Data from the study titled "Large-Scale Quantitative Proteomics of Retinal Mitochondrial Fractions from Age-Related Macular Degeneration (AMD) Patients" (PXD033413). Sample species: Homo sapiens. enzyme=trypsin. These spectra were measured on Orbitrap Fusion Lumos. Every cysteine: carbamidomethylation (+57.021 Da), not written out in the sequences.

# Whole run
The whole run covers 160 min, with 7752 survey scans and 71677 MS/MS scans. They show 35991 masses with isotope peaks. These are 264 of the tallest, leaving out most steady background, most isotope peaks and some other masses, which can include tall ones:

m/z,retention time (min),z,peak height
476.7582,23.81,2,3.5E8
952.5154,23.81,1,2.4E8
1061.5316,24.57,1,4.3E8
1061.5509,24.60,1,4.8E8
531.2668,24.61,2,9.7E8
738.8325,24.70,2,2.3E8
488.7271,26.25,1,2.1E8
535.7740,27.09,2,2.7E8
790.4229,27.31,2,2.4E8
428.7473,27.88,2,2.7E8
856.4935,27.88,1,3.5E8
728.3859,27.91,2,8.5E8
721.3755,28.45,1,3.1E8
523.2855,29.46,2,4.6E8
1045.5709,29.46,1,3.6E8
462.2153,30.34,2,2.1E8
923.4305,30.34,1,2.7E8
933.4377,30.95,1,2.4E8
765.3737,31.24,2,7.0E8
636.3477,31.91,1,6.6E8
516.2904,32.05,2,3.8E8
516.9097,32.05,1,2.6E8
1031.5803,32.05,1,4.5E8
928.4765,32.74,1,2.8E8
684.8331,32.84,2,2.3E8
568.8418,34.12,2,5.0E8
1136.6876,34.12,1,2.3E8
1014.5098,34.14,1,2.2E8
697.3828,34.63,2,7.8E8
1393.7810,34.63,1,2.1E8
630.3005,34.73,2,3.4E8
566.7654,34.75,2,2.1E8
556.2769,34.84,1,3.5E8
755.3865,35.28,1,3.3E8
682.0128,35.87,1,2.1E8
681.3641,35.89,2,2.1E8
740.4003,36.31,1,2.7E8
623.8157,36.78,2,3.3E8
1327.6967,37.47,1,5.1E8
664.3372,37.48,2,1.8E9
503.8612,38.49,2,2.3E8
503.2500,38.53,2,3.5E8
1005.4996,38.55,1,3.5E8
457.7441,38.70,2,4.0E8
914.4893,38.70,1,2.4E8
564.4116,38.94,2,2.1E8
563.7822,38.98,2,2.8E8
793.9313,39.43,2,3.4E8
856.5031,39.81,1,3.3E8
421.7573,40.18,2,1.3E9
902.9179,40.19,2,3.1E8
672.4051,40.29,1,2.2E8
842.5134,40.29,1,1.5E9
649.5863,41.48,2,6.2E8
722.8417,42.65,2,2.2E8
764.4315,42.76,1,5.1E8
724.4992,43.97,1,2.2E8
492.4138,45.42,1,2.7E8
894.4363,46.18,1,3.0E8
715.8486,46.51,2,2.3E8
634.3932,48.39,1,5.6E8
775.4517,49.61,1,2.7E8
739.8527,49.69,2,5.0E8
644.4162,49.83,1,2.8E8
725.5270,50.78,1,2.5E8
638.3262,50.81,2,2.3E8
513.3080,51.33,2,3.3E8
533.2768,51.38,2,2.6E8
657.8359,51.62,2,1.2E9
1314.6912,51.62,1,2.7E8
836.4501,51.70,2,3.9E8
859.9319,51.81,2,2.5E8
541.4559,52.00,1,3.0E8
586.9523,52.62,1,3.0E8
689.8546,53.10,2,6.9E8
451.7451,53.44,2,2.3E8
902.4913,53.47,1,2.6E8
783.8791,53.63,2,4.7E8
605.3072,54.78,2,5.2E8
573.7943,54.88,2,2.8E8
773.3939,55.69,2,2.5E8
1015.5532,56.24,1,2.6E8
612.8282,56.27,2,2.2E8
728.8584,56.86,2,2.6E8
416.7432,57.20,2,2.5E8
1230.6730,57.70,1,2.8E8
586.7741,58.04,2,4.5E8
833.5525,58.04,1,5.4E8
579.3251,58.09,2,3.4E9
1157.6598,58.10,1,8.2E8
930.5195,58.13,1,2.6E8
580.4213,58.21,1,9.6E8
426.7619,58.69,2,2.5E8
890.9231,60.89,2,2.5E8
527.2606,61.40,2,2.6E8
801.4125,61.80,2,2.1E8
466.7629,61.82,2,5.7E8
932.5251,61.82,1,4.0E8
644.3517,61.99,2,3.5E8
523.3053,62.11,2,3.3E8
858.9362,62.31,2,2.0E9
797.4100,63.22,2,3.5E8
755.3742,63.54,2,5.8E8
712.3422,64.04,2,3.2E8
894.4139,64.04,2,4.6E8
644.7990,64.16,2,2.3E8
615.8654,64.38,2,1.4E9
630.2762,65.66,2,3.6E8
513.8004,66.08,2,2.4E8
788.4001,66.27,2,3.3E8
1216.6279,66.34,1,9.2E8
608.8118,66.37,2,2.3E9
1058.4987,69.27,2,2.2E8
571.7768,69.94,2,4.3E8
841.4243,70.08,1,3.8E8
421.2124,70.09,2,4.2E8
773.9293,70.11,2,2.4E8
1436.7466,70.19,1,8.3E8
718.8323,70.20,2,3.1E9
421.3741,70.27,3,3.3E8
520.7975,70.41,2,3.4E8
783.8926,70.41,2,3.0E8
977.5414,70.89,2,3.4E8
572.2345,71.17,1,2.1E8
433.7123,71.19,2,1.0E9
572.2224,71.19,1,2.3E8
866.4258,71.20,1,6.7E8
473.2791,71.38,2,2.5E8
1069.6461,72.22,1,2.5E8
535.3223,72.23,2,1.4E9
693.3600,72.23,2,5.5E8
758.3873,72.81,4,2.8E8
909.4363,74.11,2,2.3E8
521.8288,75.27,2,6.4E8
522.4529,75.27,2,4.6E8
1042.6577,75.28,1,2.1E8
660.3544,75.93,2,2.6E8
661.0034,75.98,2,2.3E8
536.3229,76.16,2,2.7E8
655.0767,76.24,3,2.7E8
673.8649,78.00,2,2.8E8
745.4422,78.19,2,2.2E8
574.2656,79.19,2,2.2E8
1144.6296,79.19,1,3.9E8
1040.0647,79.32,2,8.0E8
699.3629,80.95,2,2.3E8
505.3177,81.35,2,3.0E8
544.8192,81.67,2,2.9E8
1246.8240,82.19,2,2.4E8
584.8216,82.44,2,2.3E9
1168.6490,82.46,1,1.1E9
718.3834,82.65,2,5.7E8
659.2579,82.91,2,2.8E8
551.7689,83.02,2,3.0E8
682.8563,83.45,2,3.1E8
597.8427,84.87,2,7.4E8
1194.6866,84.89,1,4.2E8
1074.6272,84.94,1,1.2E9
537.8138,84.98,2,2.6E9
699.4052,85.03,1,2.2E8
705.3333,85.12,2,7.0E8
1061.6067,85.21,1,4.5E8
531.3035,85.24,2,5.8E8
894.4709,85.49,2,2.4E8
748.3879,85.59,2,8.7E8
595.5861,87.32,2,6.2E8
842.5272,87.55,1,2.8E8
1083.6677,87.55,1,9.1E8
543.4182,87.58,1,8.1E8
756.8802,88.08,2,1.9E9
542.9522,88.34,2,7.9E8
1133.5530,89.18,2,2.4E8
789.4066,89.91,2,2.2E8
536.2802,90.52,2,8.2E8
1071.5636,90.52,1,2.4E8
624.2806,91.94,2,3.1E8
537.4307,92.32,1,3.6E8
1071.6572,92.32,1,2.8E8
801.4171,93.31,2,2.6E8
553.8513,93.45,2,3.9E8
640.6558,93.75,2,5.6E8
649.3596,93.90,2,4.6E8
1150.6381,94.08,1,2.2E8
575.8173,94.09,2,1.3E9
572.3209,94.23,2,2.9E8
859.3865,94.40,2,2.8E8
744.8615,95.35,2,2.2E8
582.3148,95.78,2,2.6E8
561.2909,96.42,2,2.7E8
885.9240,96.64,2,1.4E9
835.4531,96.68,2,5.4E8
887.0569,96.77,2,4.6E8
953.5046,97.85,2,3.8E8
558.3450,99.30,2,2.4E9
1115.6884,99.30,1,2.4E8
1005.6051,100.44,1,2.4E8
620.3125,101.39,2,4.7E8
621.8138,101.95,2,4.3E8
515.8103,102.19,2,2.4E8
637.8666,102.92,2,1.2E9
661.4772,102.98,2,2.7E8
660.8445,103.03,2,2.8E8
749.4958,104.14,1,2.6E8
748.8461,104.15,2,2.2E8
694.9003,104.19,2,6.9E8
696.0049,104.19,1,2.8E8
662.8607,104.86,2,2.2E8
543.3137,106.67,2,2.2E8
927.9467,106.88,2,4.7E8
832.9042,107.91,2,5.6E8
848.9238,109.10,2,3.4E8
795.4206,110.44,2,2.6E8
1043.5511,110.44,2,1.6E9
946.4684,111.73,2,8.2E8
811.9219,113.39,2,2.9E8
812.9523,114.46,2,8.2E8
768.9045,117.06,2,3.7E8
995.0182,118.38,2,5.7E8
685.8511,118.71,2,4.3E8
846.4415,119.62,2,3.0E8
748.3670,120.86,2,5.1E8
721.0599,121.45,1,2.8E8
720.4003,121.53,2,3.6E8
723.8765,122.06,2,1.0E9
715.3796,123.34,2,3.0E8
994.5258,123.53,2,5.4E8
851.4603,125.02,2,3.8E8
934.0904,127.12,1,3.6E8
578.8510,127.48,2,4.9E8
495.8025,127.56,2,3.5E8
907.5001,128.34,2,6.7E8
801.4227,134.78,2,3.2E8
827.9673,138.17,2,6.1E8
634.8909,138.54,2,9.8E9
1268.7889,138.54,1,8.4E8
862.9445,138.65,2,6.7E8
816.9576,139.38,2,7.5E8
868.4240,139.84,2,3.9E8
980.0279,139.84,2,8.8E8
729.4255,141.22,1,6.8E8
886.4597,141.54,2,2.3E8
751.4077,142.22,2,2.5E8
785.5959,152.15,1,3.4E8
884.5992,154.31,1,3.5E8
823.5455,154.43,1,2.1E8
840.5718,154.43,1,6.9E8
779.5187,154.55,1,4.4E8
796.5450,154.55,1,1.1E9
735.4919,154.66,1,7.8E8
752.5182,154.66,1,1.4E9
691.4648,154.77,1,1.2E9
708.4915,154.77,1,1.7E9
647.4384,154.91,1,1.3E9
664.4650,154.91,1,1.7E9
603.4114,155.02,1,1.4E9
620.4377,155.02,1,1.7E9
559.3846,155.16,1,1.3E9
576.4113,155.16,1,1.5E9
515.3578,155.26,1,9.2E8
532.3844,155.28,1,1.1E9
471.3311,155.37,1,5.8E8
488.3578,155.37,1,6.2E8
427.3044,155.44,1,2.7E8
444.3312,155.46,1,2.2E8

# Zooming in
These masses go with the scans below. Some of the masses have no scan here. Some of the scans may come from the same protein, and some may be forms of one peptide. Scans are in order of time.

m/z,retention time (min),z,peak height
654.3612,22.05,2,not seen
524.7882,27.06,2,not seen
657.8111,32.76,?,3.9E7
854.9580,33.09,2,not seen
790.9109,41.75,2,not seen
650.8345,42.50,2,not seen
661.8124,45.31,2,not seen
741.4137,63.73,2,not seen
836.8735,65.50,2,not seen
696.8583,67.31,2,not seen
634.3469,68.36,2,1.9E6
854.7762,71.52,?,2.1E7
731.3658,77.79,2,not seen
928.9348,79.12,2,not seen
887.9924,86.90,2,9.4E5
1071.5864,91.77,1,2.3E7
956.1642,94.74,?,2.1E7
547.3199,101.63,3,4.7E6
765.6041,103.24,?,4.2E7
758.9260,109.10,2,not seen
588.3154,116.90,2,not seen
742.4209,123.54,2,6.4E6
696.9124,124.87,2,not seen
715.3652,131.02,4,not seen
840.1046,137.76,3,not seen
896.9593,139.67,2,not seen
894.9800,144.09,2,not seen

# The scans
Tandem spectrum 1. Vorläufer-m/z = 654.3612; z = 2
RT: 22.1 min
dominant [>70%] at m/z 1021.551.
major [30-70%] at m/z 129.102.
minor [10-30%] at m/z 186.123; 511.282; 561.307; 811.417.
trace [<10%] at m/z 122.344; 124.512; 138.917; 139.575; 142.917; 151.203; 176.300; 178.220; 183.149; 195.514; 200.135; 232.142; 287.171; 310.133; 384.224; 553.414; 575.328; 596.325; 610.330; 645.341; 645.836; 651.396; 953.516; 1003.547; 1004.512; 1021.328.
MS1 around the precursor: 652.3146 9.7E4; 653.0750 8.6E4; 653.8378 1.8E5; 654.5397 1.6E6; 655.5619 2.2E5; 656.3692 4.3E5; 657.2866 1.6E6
Peptide candidates:
  TGKPISQGGIHGR - near certain
From: Glutamate dehydrogenase 1, mitochondrial (GLUD1, P00367) (or a close relative)
Annotation:
mz,ion
232.142,y2
596.325,y6
811.417,y8
1021.551,y10
511.282,y10++
575.328,y11++
287.171,b3
384.224,b4
1003.547,y10-H2O
186.123,int. GK

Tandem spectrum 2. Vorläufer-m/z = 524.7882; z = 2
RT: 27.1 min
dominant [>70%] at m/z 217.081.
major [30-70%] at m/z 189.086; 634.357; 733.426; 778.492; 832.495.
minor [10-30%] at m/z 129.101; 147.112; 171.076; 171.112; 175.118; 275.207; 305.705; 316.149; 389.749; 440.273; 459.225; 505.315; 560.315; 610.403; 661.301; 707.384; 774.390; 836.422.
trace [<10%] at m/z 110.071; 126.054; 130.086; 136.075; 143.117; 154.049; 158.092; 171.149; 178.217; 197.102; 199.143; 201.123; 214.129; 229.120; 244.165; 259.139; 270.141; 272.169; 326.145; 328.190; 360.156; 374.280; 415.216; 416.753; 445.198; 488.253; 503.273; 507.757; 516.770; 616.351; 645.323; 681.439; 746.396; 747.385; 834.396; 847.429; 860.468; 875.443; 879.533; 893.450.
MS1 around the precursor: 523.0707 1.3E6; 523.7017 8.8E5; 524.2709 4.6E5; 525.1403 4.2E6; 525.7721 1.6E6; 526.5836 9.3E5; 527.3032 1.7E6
Peptide candidates:
  SEVVEMVKK - near certain
From: Phospholipid-transporting ATPase IA (ATP8A1, Q9Y2Q0)
Annotation:
mz,ion
147.112,y1
275.207,y2
505.315,y4
634.357,y5
733.426,y6
832.495,y7
416.753,y7++
217.081,b2
316.149,b3
415.216,b4
129.101,y1-H2O
130.086,y1-NH3
616.351,y5-H2O
189.086,a2
171.149,int. VV-CO
199.143,int. VV
201.123,int. EV-CO
229.120,int. EV
360.156,int. VEM
459.225,int. VVEM
488.253,int. EMVK
Probable second peptide in the scan: GREFGNLTR, charge 2, m/z 525.28; its peaks: y1 175.118, b2 214.129, y5 560.315, b6 661.301, y6 707.384, b7 774.390, y7 836.422

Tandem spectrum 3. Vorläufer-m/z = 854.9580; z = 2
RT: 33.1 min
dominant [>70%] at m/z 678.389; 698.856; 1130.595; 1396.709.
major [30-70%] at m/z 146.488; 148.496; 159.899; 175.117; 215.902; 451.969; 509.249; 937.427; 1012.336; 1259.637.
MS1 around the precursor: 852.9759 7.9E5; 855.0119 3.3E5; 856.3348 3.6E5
Peptide candidates:
  KAIHEVFEVGVTSHR - very likely
From: Ras-related GTP-binding protein C (RRAGC, Q9HB90)
Annotation:
mz,ion
175.117,y1
1130.595,y10
1259.637,y11
1396.709,y12
698.856,y12++
678.389,b6

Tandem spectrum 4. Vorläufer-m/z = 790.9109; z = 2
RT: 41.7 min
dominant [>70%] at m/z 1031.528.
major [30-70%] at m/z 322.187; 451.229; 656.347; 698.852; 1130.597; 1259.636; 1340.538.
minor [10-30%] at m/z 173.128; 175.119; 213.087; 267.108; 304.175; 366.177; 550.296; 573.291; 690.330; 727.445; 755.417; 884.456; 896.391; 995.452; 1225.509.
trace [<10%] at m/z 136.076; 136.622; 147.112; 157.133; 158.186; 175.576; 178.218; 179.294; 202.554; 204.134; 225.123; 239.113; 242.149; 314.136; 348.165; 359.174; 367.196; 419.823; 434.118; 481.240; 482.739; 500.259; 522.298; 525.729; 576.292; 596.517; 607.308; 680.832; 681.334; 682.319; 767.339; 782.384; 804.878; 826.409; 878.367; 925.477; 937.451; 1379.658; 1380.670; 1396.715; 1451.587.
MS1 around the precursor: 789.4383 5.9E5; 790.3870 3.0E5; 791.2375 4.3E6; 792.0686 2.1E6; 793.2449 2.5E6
Compared with scan 3, the neutral mass is about 128.09 Da lighter. Recurring here: scan 3's y1, y10, y11 and y12++. Shifted by that mass: that scan's b6 to 550.296 (b5 here).
Peptide candidates:
  AIHEVFEVGVTSHR - near certain
From: Ras-related GTP-binding protein C (RRAGC, Q9HB90)
Annotation:
mz,ion
175.119,y1
500.259,y4
656.347,y6
755.417,y7
884.456,y8
1031.528,y9
1130.597,y10
1259.636,y11
698.852,y12++
322.187,b3
451.229,b4
550.296,b5
826.409,b7
925.477,b8
1379.658,y12-NH3
304.175,b3-H2O
157.133,a2
239.113,int. HE-CO
267.108,int. HE
348.165,int. HEV-H2O
366.177,int. HEV
1380.670,y12-NH3 M+1

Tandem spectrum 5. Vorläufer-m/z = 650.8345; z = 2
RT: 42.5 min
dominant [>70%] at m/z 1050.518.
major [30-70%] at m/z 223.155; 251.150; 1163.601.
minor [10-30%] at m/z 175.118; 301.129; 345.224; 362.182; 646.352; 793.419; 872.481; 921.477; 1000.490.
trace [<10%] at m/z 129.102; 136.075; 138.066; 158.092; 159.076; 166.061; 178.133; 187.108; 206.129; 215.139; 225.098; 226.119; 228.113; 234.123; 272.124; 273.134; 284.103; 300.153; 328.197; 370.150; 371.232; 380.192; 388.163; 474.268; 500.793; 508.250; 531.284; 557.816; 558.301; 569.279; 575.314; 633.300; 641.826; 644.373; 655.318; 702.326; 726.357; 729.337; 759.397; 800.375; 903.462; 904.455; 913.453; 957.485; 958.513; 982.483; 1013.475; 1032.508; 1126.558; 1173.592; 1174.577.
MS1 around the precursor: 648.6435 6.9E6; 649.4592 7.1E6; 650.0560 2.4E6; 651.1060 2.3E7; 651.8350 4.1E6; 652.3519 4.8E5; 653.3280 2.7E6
Peptide candidates:
  HLEQFATEGLR - near certain
From: Phospholipid-transporting ATPase IA (ATP8A1, Q9Y2Q0)
Annotation:
mz,ion
175.118,y1
345.224,y3
474.268,y4
575.314,y5
646.352,y6
793.419,y7
921.477,y8
1050.518,y9
1163.601,y10
251.150,b2
380.192,b3
508.250,b4
655.318,b5
726.357,b6
1013.475,b9
1126.558,b10
158.092,y1-NH3
328.197,y3-NH3
903.462,y8-H2O
904.455,y8-NH3
1032.508,y9-H2O
362.182,b3-H2O
223.155,a2
641.826,parent-H2O++
300.153,int. EGL
Probable second peptide in the scan: YHSLAPMYYR, charge 2, m/z 650.81; its peaks: b2 301.129, b3 388.163, y5 729.337, b7 800.375, y7 913.453, y8 1000.490

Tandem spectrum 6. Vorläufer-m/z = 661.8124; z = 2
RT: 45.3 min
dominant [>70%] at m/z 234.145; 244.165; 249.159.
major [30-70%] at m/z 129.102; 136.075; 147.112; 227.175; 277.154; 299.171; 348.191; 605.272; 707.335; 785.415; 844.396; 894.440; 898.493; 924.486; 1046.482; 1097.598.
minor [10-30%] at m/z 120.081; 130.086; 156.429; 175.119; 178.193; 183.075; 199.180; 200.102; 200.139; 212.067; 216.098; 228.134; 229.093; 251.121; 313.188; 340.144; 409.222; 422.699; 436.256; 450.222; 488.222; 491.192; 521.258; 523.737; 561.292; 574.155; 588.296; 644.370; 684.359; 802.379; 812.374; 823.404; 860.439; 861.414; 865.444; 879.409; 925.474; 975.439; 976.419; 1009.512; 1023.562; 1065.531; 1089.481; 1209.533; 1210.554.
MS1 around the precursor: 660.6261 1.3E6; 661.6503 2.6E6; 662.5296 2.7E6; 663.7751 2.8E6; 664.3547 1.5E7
Peptide candidates:
  IYAMHWATDSK - near certain
From: Guanine nucleotide-binding protein G(I)/G(S)/G(T) subunit beta-3 (GNB3, P16520)
Annotation:
mz,ion
147.112,y1
234.145,y2
450.222,y4
521.258,y5
707.335,y6
844.396,y7
422.699,y7++
975.439,y8
488.222,y8++
1046.482,y9
523.737,y9++
1209.533,y10
605.272,y10++
277.154,b2
348.191,b3
802.379,b6
1089.481,b9
129.102,y1-H2O
130.086,y1-NH3
249.159,a2
340.144,int. AMH
136.075,imm Y

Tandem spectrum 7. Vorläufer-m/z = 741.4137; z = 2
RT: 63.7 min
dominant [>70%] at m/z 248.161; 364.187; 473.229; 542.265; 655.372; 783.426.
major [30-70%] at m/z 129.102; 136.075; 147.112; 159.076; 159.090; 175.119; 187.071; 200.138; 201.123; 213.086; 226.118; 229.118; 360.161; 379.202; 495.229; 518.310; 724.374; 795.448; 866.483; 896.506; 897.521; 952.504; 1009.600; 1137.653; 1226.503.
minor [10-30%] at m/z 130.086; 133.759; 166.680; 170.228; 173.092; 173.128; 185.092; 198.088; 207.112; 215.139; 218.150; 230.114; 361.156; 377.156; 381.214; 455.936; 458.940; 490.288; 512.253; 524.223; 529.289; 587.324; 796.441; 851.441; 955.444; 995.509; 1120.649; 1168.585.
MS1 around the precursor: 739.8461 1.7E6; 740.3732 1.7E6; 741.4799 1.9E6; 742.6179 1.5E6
Peptide candidates:
  ATATQLLQHPFVR - near certain
From: Serine/threonine-protein kinase 4 (STK4, Q13043)
Annotation:
mz,ion
175.119,y1
518.310,y4
655.372,y5
783.426,y6
896.506,y7
1009.600,y8
1137.653,y9
173.092,b2
473.229,b5
226.118,b3-H2O

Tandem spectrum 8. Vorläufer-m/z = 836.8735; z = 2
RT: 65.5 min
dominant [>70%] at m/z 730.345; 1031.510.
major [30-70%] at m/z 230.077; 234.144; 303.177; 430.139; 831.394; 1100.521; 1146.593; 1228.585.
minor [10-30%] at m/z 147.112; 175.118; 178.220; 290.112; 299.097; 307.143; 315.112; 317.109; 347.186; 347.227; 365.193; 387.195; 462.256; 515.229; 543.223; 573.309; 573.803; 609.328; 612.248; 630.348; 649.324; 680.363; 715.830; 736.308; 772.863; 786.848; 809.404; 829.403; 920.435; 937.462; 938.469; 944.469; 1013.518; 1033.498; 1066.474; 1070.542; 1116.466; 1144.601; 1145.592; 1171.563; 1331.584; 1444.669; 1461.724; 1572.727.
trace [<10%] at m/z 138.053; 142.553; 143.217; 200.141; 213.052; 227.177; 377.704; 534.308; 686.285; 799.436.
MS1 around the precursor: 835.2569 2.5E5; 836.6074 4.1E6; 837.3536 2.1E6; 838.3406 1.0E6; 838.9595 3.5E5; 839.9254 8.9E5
Peptide candidates:
  DNSQGAYQEAFDISK - near certain
From: 14-3-3 protein theta (YWHAQ, P27348)
Annotation:
mz,ion
147.112,y1
234.144,y2
347.227,y3
462.256,y4
609.328,y5
680.363,y6
809.404,y7
937.462,y8
1100.521,y9
1171.563,y10
1228.585,y11
230.077,b2
317.109,b3
920.435,y8-NH3
213.052,b2-NH3
299.097,b3-H2O
938.469,y8 M+1

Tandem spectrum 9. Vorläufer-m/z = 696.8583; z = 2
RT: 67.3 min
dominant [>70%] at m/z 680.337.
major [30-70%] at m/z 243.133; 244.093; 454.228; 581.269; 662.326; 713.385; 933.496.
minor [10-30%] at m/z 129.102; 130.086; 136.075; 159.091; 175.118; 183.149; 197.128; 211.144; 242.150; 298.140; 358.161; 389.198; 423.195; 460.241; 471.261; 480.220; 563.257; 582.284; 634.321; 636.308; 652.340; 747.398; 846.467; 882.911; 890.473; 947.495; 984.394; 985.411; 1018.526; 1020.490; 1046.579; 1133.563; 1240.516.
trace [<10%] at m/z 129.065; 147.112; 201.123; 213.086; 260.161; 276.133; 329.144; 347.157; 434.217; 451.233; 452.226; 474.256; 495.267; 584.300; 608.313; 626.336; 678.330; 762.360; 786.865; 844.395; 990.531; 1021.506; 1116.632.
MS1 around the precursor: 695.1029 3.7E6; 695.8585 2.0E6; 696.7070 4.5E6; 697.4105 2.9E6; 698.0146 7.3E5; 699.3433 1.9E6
Peptide candidates:
  LDGHGTVPLGADQI - near certain
From: Phospholipid-transporting ATPase IA (ATP8A1, Q9Y2Q0)
Annotation:
mz,ion
260.161,y2
713.385,y7
423.195,b4
480.220,b5
581.269,b6
680.337,b7
389.198,b8++
890.473,b9
947.495,b10
474.256,b10++
1018.526,b11
1133.563,b12
242.150,y2-H2O
243.133,y2-NH3
358.161,y3-NH3
563.257,b6-H2O
662.326,b7-H2O
201.123,a2
452.226,a5
652.340,a7
990.531,a11
244.093,int. GAD
454.228,int. PLGAD
582.284,int. PLGADQ

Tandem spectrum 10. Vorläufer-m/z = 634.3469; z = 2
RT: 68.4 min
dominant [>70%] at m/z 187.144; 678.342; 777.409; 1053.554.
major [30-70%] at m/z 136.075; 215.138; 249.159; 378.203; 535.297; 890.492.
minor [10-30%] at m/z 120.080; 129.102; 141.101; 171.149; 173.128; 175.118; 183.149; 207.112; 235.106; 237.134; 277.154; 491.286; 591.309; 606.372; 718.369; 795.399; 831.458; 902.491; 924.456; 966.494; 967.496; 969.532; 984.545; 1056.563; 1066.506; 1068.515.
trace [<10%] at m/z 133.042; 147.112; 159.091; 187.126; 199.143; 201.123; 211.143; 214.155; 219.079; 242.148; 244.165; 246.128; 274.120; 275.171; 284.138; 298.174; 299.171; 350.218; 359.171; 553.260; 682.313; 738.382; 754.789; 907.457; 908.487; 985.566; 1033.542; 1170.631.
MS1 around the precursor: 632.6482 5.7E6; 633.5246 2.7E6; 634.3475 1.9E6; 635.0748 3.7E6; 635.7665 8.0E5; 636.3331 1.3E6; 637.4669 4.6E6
Peptide candidates:
  TLYLVSTTVDR - near certain
From: Maestro heat-like repeat-containing protein family member 1 (MROH1, Q8NDA8)
Annotation:
mz,ion
175.118,y1
591.309,y5
678.342,y6
777.409,y7
890.492,y8
1053.554,y9
215.138,b2
378.203,b3
491.286,b4
187.144,a2
173.128,int. TV-CO
201.123,int. TV
249.159,int. LY-CO
277.154,int. LY
136.075,imm Y

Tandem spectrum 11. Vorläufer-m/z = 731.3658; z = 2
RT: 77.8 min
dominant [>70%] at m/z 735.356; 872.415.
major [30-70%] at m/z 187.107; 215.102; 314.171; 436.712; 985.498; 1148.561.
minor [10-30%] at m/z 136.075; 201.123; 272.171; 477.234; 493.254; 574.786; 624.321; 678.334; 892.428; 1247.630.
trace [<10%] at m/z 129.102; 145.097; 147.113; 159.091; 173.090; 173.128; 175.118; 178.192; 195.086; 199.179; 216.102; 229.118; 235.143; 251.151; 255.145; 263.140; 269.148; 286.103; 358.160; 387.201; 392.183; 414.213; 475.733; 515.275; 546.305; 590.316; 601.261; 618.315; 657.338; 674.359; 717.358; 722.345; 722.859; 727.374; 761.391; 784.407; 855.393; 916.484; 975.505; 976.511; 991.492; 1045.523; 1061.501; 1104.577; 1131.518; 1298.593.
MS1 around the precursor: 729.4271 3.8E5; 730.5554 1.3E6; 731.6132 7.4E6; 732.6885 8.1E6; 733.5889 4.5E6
Peptide candidates:
  DVVYLHGYGWPR - near certain
From: Peroxisomal bifunctional enzyme (EHHADH, Q08426)
Annotation:
mz,ion
175.118,y1
272.171,y2
515.275,y4
678.334,y5
735.356,y6
872.415,y7
436.712,y7++
985.498,y8
493.254,y8++
1148.561,y9
574.786,y9++
1247.630,y10
624.321,y10++
215.102,b2
314.171,b3
477.234,b4
590.316,b5
727.374,b6
255.145,y2-NH3
855.393,y7-NH3
187.107,a2
722.859,parent-NH3++
195.086,int. HG
235.143,int. VY-CO
251.151,int. LH
263.140,int. VY
414.213,int. YLH
136.075,imm Y
159.091,imm W

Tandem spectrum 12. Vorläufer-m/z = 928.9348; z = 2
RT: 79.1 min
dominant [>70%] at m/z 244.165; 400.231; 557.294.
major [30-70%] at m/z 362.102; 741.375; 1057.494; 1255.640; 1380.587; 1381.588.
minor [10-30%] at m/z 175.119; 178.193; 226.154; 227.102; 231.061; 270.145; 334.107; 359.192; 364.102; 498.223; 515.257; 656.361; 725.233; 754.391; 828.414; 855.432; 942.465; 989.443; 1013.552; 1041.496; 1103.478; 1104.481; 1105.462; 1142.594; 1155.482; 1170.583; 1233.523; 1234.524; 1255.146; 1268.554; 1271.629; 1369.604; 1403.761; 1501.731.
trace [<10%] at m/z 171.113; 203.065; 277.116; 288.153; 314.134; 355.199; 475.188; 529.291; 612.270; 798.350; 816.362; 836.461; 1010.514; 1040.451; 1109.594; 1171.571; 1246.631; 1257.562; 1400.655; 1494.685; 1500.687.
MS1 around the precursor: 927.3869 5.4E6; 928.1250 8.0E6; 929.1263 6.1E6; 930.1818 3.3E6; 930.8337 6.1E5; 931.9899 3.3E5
Peptide candidates:
  AVGESDGSIWNPDGIDPK - very likely
From: Glutamate dehydrogenase 1, mitochondrial (GLUD1, P00367) (or a close relative)
Annotation:
mz,ion
244.165,y2
359.192,y3
529.291,y5
741.375,y7
855.432,y8
1041.496,y9
1500.687,y14
171.113,b2
816.362,b9
226.154,y2-H2O
798.350,b9-H2O

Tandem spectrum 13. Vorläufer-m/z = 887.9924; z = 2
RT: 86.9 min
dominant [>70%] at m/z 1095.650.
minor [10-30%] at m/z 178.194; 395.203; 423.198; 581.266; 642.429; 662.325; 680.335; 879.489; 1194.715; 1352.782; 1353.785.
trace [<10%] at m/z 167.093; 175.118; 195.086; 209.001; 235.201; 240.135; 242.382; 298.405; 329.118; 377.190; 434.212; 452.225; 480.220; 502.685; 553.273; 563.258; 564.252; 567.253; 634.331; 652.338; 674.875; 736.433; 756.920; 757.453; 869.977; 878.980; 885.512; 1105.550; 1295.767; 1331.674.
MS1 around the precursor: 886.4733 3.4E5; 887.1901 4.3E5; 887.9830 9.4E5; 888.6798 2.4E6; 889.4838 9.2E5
Against scan 9, the neutral mass is about 382.27 Da heavier. Shared peaks include that scan's b4, b5, b6 and b7. Shifted by that mass: scan 9's y2 to 642.429 (y5 here), y7 to 1095.650 (y10 here).
Peptide candidates:
  LDGHGTVPLGADQILLR - near certain
From: Phospholipid-transporting ATPase IA (ATP8A1, Q9Y2Q0)
Annotation:
mz,ion
175.118,y1
642.429,y5
757.453,y6
885.512,y8
1095.650,y10
1194.715,y11
1295.767,y12
1352.782,y13
423.198,b4
480.220,b5
581.266,b6
680.335,b7
563.258,b6-H2O
662.325,b7-H2O
395.203,a4
452.225,a5
553.273,a6
652.338,a7
878.980,parent-H2O++
167.093,int. GH-CO
195.086,int. GH
1353.785,y13 M+1

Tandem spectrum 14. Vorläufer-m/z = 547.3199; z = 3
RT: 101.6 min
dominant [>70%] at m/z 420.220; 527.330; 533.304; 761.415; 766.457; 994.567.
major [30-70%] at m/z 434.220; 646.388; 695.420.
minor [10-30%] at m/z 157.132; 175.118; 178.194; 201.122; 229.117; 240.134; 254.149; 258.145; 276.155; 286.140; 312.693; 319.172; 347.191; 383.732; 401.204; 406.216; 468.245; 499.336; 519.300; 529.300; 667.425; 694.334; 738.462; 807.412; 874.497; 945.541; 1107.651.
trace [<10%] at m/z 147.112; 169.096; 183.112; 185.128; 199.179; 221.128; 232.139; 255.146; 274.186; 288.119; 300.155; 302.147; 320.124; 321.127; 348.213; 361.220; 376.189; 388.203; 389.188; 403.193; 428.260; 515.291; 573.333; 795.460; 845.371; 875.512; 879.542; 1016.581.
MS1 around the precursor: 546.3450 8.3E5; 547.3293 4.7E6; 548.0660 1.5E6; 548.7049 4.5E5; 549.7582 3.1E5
Peptide candidates:
  RLTGVPAALDLITSGR - near certain
From: Peroxisomal bifunctional enzyme (EHHADH, Q08426)
Annotation:
mz,ion
175.118,y1
232.139,y2
319.172,y3
420.220,y4
533.304,y5
646.388,y6
761.415,y7
874.497,y8
945.541,y9
1016.581,y10
428.260,b4
527.330,b5
312.693,b6++
695.420,b7
348.213,b7++
766.457,b8
383.732,b8++
879.542,b9
994.567,b10
1107.651,b11
302.147,y3-NH3
403.193,y4-NH3
515.291,y5-H2O
499.336,a5
667.425,a7
738.462,a8
157.132,int. AL-CO
169.096,int. PA
185.128,int. AL
201.122,int. LD-CO
229.117,int. LD
240.134,int. PAA
254.149,int. GVP
258.145,int. TGV
300.155,int. ALD
468.245,int. PAALD

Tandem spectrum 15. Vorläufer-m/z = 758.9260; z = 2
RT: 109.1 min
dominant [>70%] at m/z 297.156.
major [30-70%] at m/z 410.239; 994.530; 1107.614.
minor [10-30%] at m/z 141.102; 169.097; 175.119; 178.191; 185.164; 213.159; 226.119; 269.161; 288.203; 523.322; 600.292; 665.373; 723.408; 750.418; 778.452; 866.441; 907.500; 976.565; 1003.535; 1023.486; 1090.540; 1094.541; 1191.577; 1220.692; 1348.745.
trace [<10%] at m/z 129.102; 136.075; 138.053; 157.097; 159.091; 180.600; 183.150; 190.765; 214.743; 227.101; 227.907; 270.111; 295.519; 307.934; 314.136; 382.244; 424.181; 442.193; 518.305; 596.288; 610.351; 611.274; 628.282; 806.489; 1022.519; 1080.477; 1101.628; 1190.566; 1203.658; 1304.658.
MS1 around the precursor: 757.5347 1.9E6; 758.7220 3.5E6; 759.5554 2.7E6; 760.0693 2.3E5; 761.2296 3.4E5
Peptide candidates:
  QAPLLTLYSAQGVR - toss-up
From: Collagen alpha-2(XI) chain (COL11A2, P13942), if the peptide is right
Annotation:
mz,ion
175.119,y1
994.530,y9
1107.614,y10
1220.692,y11
297.156,b3
410.239,b4
523.322,b5
269.161,a3
382.244,a4
750.418,parent-NH3++
129.102,int. GV-CO
141.102,int. AP-CO
157.097,int. GV
169.097,int. AP
136.075,imm Y

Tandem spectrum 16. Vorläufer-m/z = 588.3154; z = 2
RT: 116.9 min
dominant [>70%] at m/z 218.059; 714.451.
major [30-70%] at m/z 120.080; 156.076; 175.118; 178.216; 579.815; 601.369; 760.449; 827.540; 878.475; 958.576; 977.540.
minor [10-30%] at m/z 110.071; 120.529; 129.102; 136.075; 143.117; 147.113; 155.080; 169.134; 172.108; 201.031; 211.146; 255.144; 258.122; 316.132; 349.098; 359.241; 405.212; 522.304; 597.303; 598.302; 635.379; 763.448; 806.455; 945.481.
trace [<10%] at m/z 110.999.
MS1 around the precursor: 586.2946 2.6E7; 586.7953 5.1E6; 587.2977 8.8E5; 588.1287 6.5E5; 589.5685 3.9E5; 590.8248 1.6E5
Peptide candidates:
  GCMLIELALR - near certain
From: Golgi phosphoprotein 3 (GOLPH3, Q9H4A6)
Annotation:
mz,ion
175.118,y1
359.241,y3
601.369,y5
714.451,y6
827.540,y7
958.576,y8
218.059,b2
349.098,b3
579.815,parent-NH3++

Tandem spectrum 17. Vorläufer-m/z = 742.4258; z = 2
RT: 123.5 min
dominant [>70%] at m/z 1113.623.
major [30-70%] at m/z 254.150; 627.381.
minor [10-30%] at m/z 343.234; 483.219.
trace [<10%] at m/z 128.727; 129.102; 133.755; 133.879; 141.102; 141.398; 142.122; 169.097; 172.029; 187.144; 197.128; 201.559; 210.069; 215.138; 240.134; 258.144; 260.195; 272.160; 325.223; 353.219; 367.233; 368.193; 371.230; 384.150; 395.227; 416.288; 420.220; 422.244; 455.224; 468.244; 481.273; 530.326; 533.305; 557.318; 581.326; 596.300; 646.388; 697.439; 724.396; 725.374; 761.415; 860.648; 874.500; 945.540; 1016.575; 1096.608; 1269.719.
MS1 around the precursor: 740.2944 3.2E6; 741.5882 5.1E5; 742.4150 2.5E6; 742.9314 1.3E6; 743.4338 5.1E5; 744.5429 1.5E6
Compared with scan 14, this peptide measures about 156.10 Da lighter. The peaks in common include that scan's y4, y5, y6, y7, y8, y9 and y10. Moved by the same mass: scan 14's b4 to 272.160 (b3 here), b5 to 371.230 (b4 here).
Peptide candidates:
  LTGVPAALDLITSGR - near certain
From: Peroxisomal bifunctional enzyme (EHHADH, Q08426)
Annotation:
mz,ion
420.220,y4
533.305,y5
646.388,y6
761.415,y7
874.500,y8
945.540,y9
1016.575,y10
1113.623,y11
557.318,y11++
1269.719,y13
215.138,b2
272.160,b3
371.230,b4
1096.608,y11-NH3
197.128,b2-H2O
254.150,b3-H2O
353.219,b4-H2O
187.144,a2
343.234,a4
141.102,int. PA-CO
169.097,int. PA
240.134,int. PAA
258.144,int. TGV
468.244,int. PAALD
581.326,int. PAALDL

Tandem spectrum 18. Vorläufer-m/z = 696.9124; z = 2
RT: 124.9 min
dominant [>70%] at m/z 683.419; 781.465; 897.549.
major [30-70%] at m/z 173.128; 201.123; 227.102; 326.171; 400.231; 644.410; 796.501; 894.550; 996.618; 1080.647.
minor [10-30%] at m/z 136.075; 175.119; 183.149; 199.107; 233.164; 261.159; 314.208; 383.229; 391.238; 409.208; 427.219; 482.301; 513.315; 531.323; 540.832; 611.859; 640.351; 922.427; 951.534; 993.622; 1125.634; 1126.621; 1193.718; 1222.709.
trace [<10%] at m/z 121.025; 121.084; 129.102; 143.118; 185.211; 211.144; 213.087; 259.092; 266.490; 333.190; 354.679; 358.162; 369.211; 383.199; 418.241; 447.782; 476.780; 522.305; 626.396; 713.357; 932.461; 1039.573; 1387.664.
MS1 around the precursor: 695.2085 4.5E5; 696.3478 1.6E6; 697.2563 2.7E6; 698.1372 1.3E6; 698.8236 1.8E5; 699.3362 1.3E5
Peptide candidates:
  GLPEVTLGLLPGAR - near certain
From: Peroxisomal bifunctional enzyme (EHHADH, Q08426)
Annotation:
mz,ion
175.119,y1
400.231,y4
513.315,y5
626.396,y6
683.419,y7
796.501,y8
897.549,y9
996.618,y10
1222.709,y12
611.859,y12++
383.199,y4-NH3
143.118,a2
314.208,int. VTL
326.171,int. PEV
427.219,int. PEVT

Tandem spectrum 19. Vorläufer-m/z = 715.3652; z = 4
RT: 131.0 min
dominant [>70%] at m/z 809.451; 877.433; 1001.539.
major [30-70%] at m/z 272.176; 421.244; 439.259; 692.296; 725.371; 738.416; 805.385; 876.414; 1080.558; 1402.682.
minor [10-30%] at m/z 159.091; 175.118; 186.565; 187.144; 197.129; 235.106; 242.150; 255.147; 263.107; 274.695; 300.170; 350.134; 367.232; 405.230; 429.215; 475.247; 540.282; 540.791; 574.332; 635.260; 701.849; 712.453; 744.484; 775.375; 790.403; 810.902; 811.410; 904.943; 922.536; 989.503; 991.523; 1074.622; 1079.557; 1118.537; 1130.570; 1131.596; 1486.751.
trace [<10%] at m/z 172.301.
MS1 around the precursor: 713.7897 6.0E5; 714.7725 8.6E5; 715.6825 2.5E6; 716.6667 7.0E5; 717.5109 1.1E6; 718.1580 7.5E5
Peptide candidates:
  NEKPVVAAIQGMAFGGGLELALGCHYR - near certain
From: Peroxisomal bifunctional enzyme (EHHADH, Q08426)
Annotation:
mz,ion
175.118,y1
475.247,y3
635.260,y4
692.296,y5
805.385,y6
876.414,y7
989.503,y8
1118.537,y9
1402.682,y13
701.849,y13++
775.375,y14++
810.902,y15++
904.943,y17++
738.416,b7
809.451,b8
405.230,b8++
922.536,b9
242.150,int. VAA
367.232,int. PVVA
811.410,y15++ M+1

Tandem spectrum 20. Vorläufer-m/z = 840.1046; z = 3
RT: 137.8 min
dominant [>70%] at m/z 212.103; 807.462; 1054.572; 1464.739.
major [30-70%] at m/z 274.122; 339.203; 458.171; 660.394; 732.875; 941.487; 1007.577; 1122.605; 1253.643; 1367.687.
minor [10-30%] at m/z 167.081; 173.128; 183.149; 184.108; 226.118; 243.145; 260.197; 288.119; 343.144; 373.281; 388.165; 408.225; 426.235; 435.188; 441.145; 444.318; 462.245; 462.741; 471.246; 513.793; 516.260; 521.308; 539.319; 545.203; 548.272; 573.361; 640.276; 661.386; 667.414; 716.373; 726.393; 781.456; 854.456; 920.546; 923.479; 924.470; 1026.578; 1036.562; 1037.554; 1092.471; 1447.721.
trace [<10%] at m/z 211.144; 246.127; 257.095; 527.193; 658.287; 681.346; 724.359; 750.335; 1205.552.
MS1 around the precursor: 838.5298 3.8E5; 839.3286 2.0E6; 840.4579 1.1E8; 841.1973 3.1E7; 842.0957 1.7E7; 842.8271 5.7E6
Peptide candidates:
  LCNKPIQSLPNMDSIFSEALLK - near certain
From: Peroxisomal bifunctional enzyme (EHHADH, Q08426)
Annotation:
mz,ion
260.197,y2
373.281,y3
444.318,y4
573.361,y5
660.394,y6
807.462,y7
920.546,y8
1007.577,y9
1122.605,y10
1253.643,y11
1367.687,y12
1464.739,y13
732.875,y13++
274.122,b2
388.165,b3
516.260,b4
726.393,b6
854.456,b7
941.487,b8
471.246,b8++
1054.572,b9
1447.721,y13-NH3
724.359,y13-NH3++
923.479,b8-H2O
462.245,b8-H2O++
1036.562,b9-H2O
1037.554,b9-NH3
246.127,a2
1026.578,a9
183.149,int. PI-CO
184.108,int. PN-CO
211.144,int. PI
212.103,int. PN
243.145,int. NK
288.119,int. SEA
339.203,int. PIQ
343.144,int. PNM
426.235,int. PIQS
435.188,int. FSEA
458.171,int. PNMD
539.319,int. PIQSL
545.203,int. PNMDS
658.287,int. PNMDSI

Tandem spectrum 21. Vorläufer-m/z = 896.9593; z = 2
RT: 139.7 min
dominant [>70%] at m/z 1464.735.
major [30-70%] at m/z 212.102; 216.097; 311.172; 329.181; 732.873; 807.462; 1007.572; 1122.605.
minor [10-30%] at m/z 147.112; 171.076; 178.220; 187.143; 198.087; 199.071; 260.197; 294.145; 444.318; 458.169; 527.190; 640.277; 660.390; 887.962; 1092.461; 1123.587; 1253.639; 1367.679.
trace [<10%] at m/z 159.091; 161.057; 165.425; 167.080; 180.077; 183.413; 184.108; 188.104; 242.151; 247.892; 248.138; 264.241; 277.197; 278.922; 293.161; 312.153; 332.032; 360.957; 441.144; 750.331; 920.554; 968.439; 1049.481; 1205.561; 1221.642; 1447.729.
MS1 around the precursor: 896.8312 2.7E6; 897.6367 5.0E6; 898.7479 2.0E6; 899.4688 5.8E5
Against scan 20, this peptide measures about 725.39 Da lighter. Shared peaks include that scan's y7, y8, y9, y10, y11, y12, y13 and y13++. Moved by the same mass: that scan's b8 to 216.097 (b2 here), b9 to 329.181 (b3 here).
Peptide candidates:
  QSLPNMDSIFSEALLK - near certain
From: Peroxisomal bifunctional enzyme (EHHADH, Q08426)
Annotation:
mz,ion
147.112,y1
260.197,y2
444.318,y4
660.390,y6
807.462,y7
920.554,y8
1007.572,y9
1122.605,y10
1253.639,y11
1367.679,y12
1464.735,y13
732.873,y13++
216.097,b2
329.181,b3
1447.729,y13-NH3
198.087,b2-H2O
199.071,b2-NH3
311.172,b3-H2O
312.153,b3-NH3
968.439,b9-H2O
188.104,a2
887.962,parent-H2O++
184.108,int. PN-CO
212.102,int. PN
458.169,int. PNMD

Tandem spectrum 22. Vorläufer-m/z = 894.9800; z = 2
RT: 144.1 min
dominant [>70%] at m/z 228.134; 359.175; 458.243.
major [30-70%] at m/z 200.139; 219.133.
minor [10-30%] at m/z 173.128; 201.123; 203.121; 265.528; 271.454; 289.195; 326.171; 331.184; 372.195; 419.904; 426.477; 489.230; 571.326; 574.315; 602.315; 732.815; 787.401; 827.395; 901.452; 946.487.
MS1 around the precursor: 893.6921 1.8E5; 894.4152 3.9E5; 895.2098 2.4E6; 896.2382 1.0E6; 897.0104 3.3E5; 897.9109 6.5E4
Peptide candidates:
  NIMVIPDLYLNAGGVTV - very likely
From: Glutamate dehydrogenase 1, mitochondrial (GLUD1, P00367)
Annotation:
mz,ion
219.133,y2
228.134,b2
359.175,b3
458.243,b4
571.326,b5
201.123,y2-H2O
200.139,a2
326.171,int. IPD
489.230,int. PDLY
602.315,int. PDLYL

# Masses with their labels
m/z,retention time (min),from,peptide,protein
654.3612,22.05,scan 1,TGKPISQGGIHGR,GLUD1 (or a close relative)
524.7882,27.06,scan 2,SEVVEMVKK,ATP8A1
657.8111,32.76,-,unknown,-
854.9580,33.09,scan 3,KAIHEVFEVGVTSHR,RRAGC
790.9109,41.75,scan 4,AIHEVFEVGVTSHR,RRAGC
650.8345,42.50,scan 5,HLEQFATEGLR,ATP8A1
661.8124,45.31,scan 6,IYAMHWATDSK,GNB3
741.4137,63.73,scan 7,ATATQLLQHPFVR,STK4
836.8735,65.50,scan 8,DNSQGAYQEAFDISK,YWHAQ
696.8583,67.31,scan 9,LDGHGTVPLGADQI,ATP8A1
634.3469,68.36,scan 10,TLYLVSTTVDR,MROH1
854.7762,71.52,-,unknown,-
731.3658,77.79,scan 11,DVVYLHGYGWPR,EHHADH
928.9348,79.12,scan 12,AVGESDGSIWNPDGIDPK,GLUD1 (or a close relative)
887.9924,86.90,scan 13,LDGHGTVPLGADQILLR,ATP8A1
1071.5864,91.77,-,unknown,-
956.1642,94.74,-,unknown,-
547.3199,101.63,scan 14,RLTGVPAALDLITSGR,EHHADH
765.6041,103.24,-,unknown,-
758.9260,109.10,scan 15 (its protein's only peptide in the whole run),QAPLLTLYSAQGVR (only a guess),"COL11A2, if the peptide is right (rests on one peptide)"
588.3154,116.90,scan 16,GCMLIELALR,GOLPH3
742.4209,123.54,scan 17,LTGVPAALDLITSGR,EHHADH
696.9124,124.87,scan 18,GLPEVTLGLLPGAR,EHHADH
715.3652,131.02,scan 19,NEKPVVAAIQGMAFGGGLELALGCHYR,EHHADH
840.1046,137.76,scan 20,LCNKPIQSLPNMDSIFSEALLK,EHHADH
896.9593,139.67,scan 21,QSLPNMDSIFSEALLK,EHHADH
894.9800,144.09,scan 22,NIMVIPDLYLNAGGVTV,GLUD1

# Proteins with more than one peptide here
- Scans 1, 12 and 22: 3 peptides of Glutamate dehydrogenase 1, mitochondrial (GLUD1, P00367). These scans cover residues 256-268, 329-346 and 421-437 of its 558 residues. 2 of the peptides could also come from a close relative.
- Scans 2, 5, 9 and 13: 4 peptides of Phospholipid-transporting ATPase IA (ATP8A1, Q9Y2Q0). These scans cover residues 237-253, 595-605 and 782-790 of its 1164 residues.
- Scans 3 and 4: 2 peptides of Ras-related GTP-binding protein C (RRAGC, Q9HB90). These scans cover residues 361-375 of its 399 residues.
- Scans 11, 14, 17, 18, 19, 20 and 21: 7 peptides of Peroxisomal bifunctional enzyme (EHHADH, Q08426). These scans cover residues 86-112, 121-134, 141-156, 198-219 and 647-658 of its 723 residues.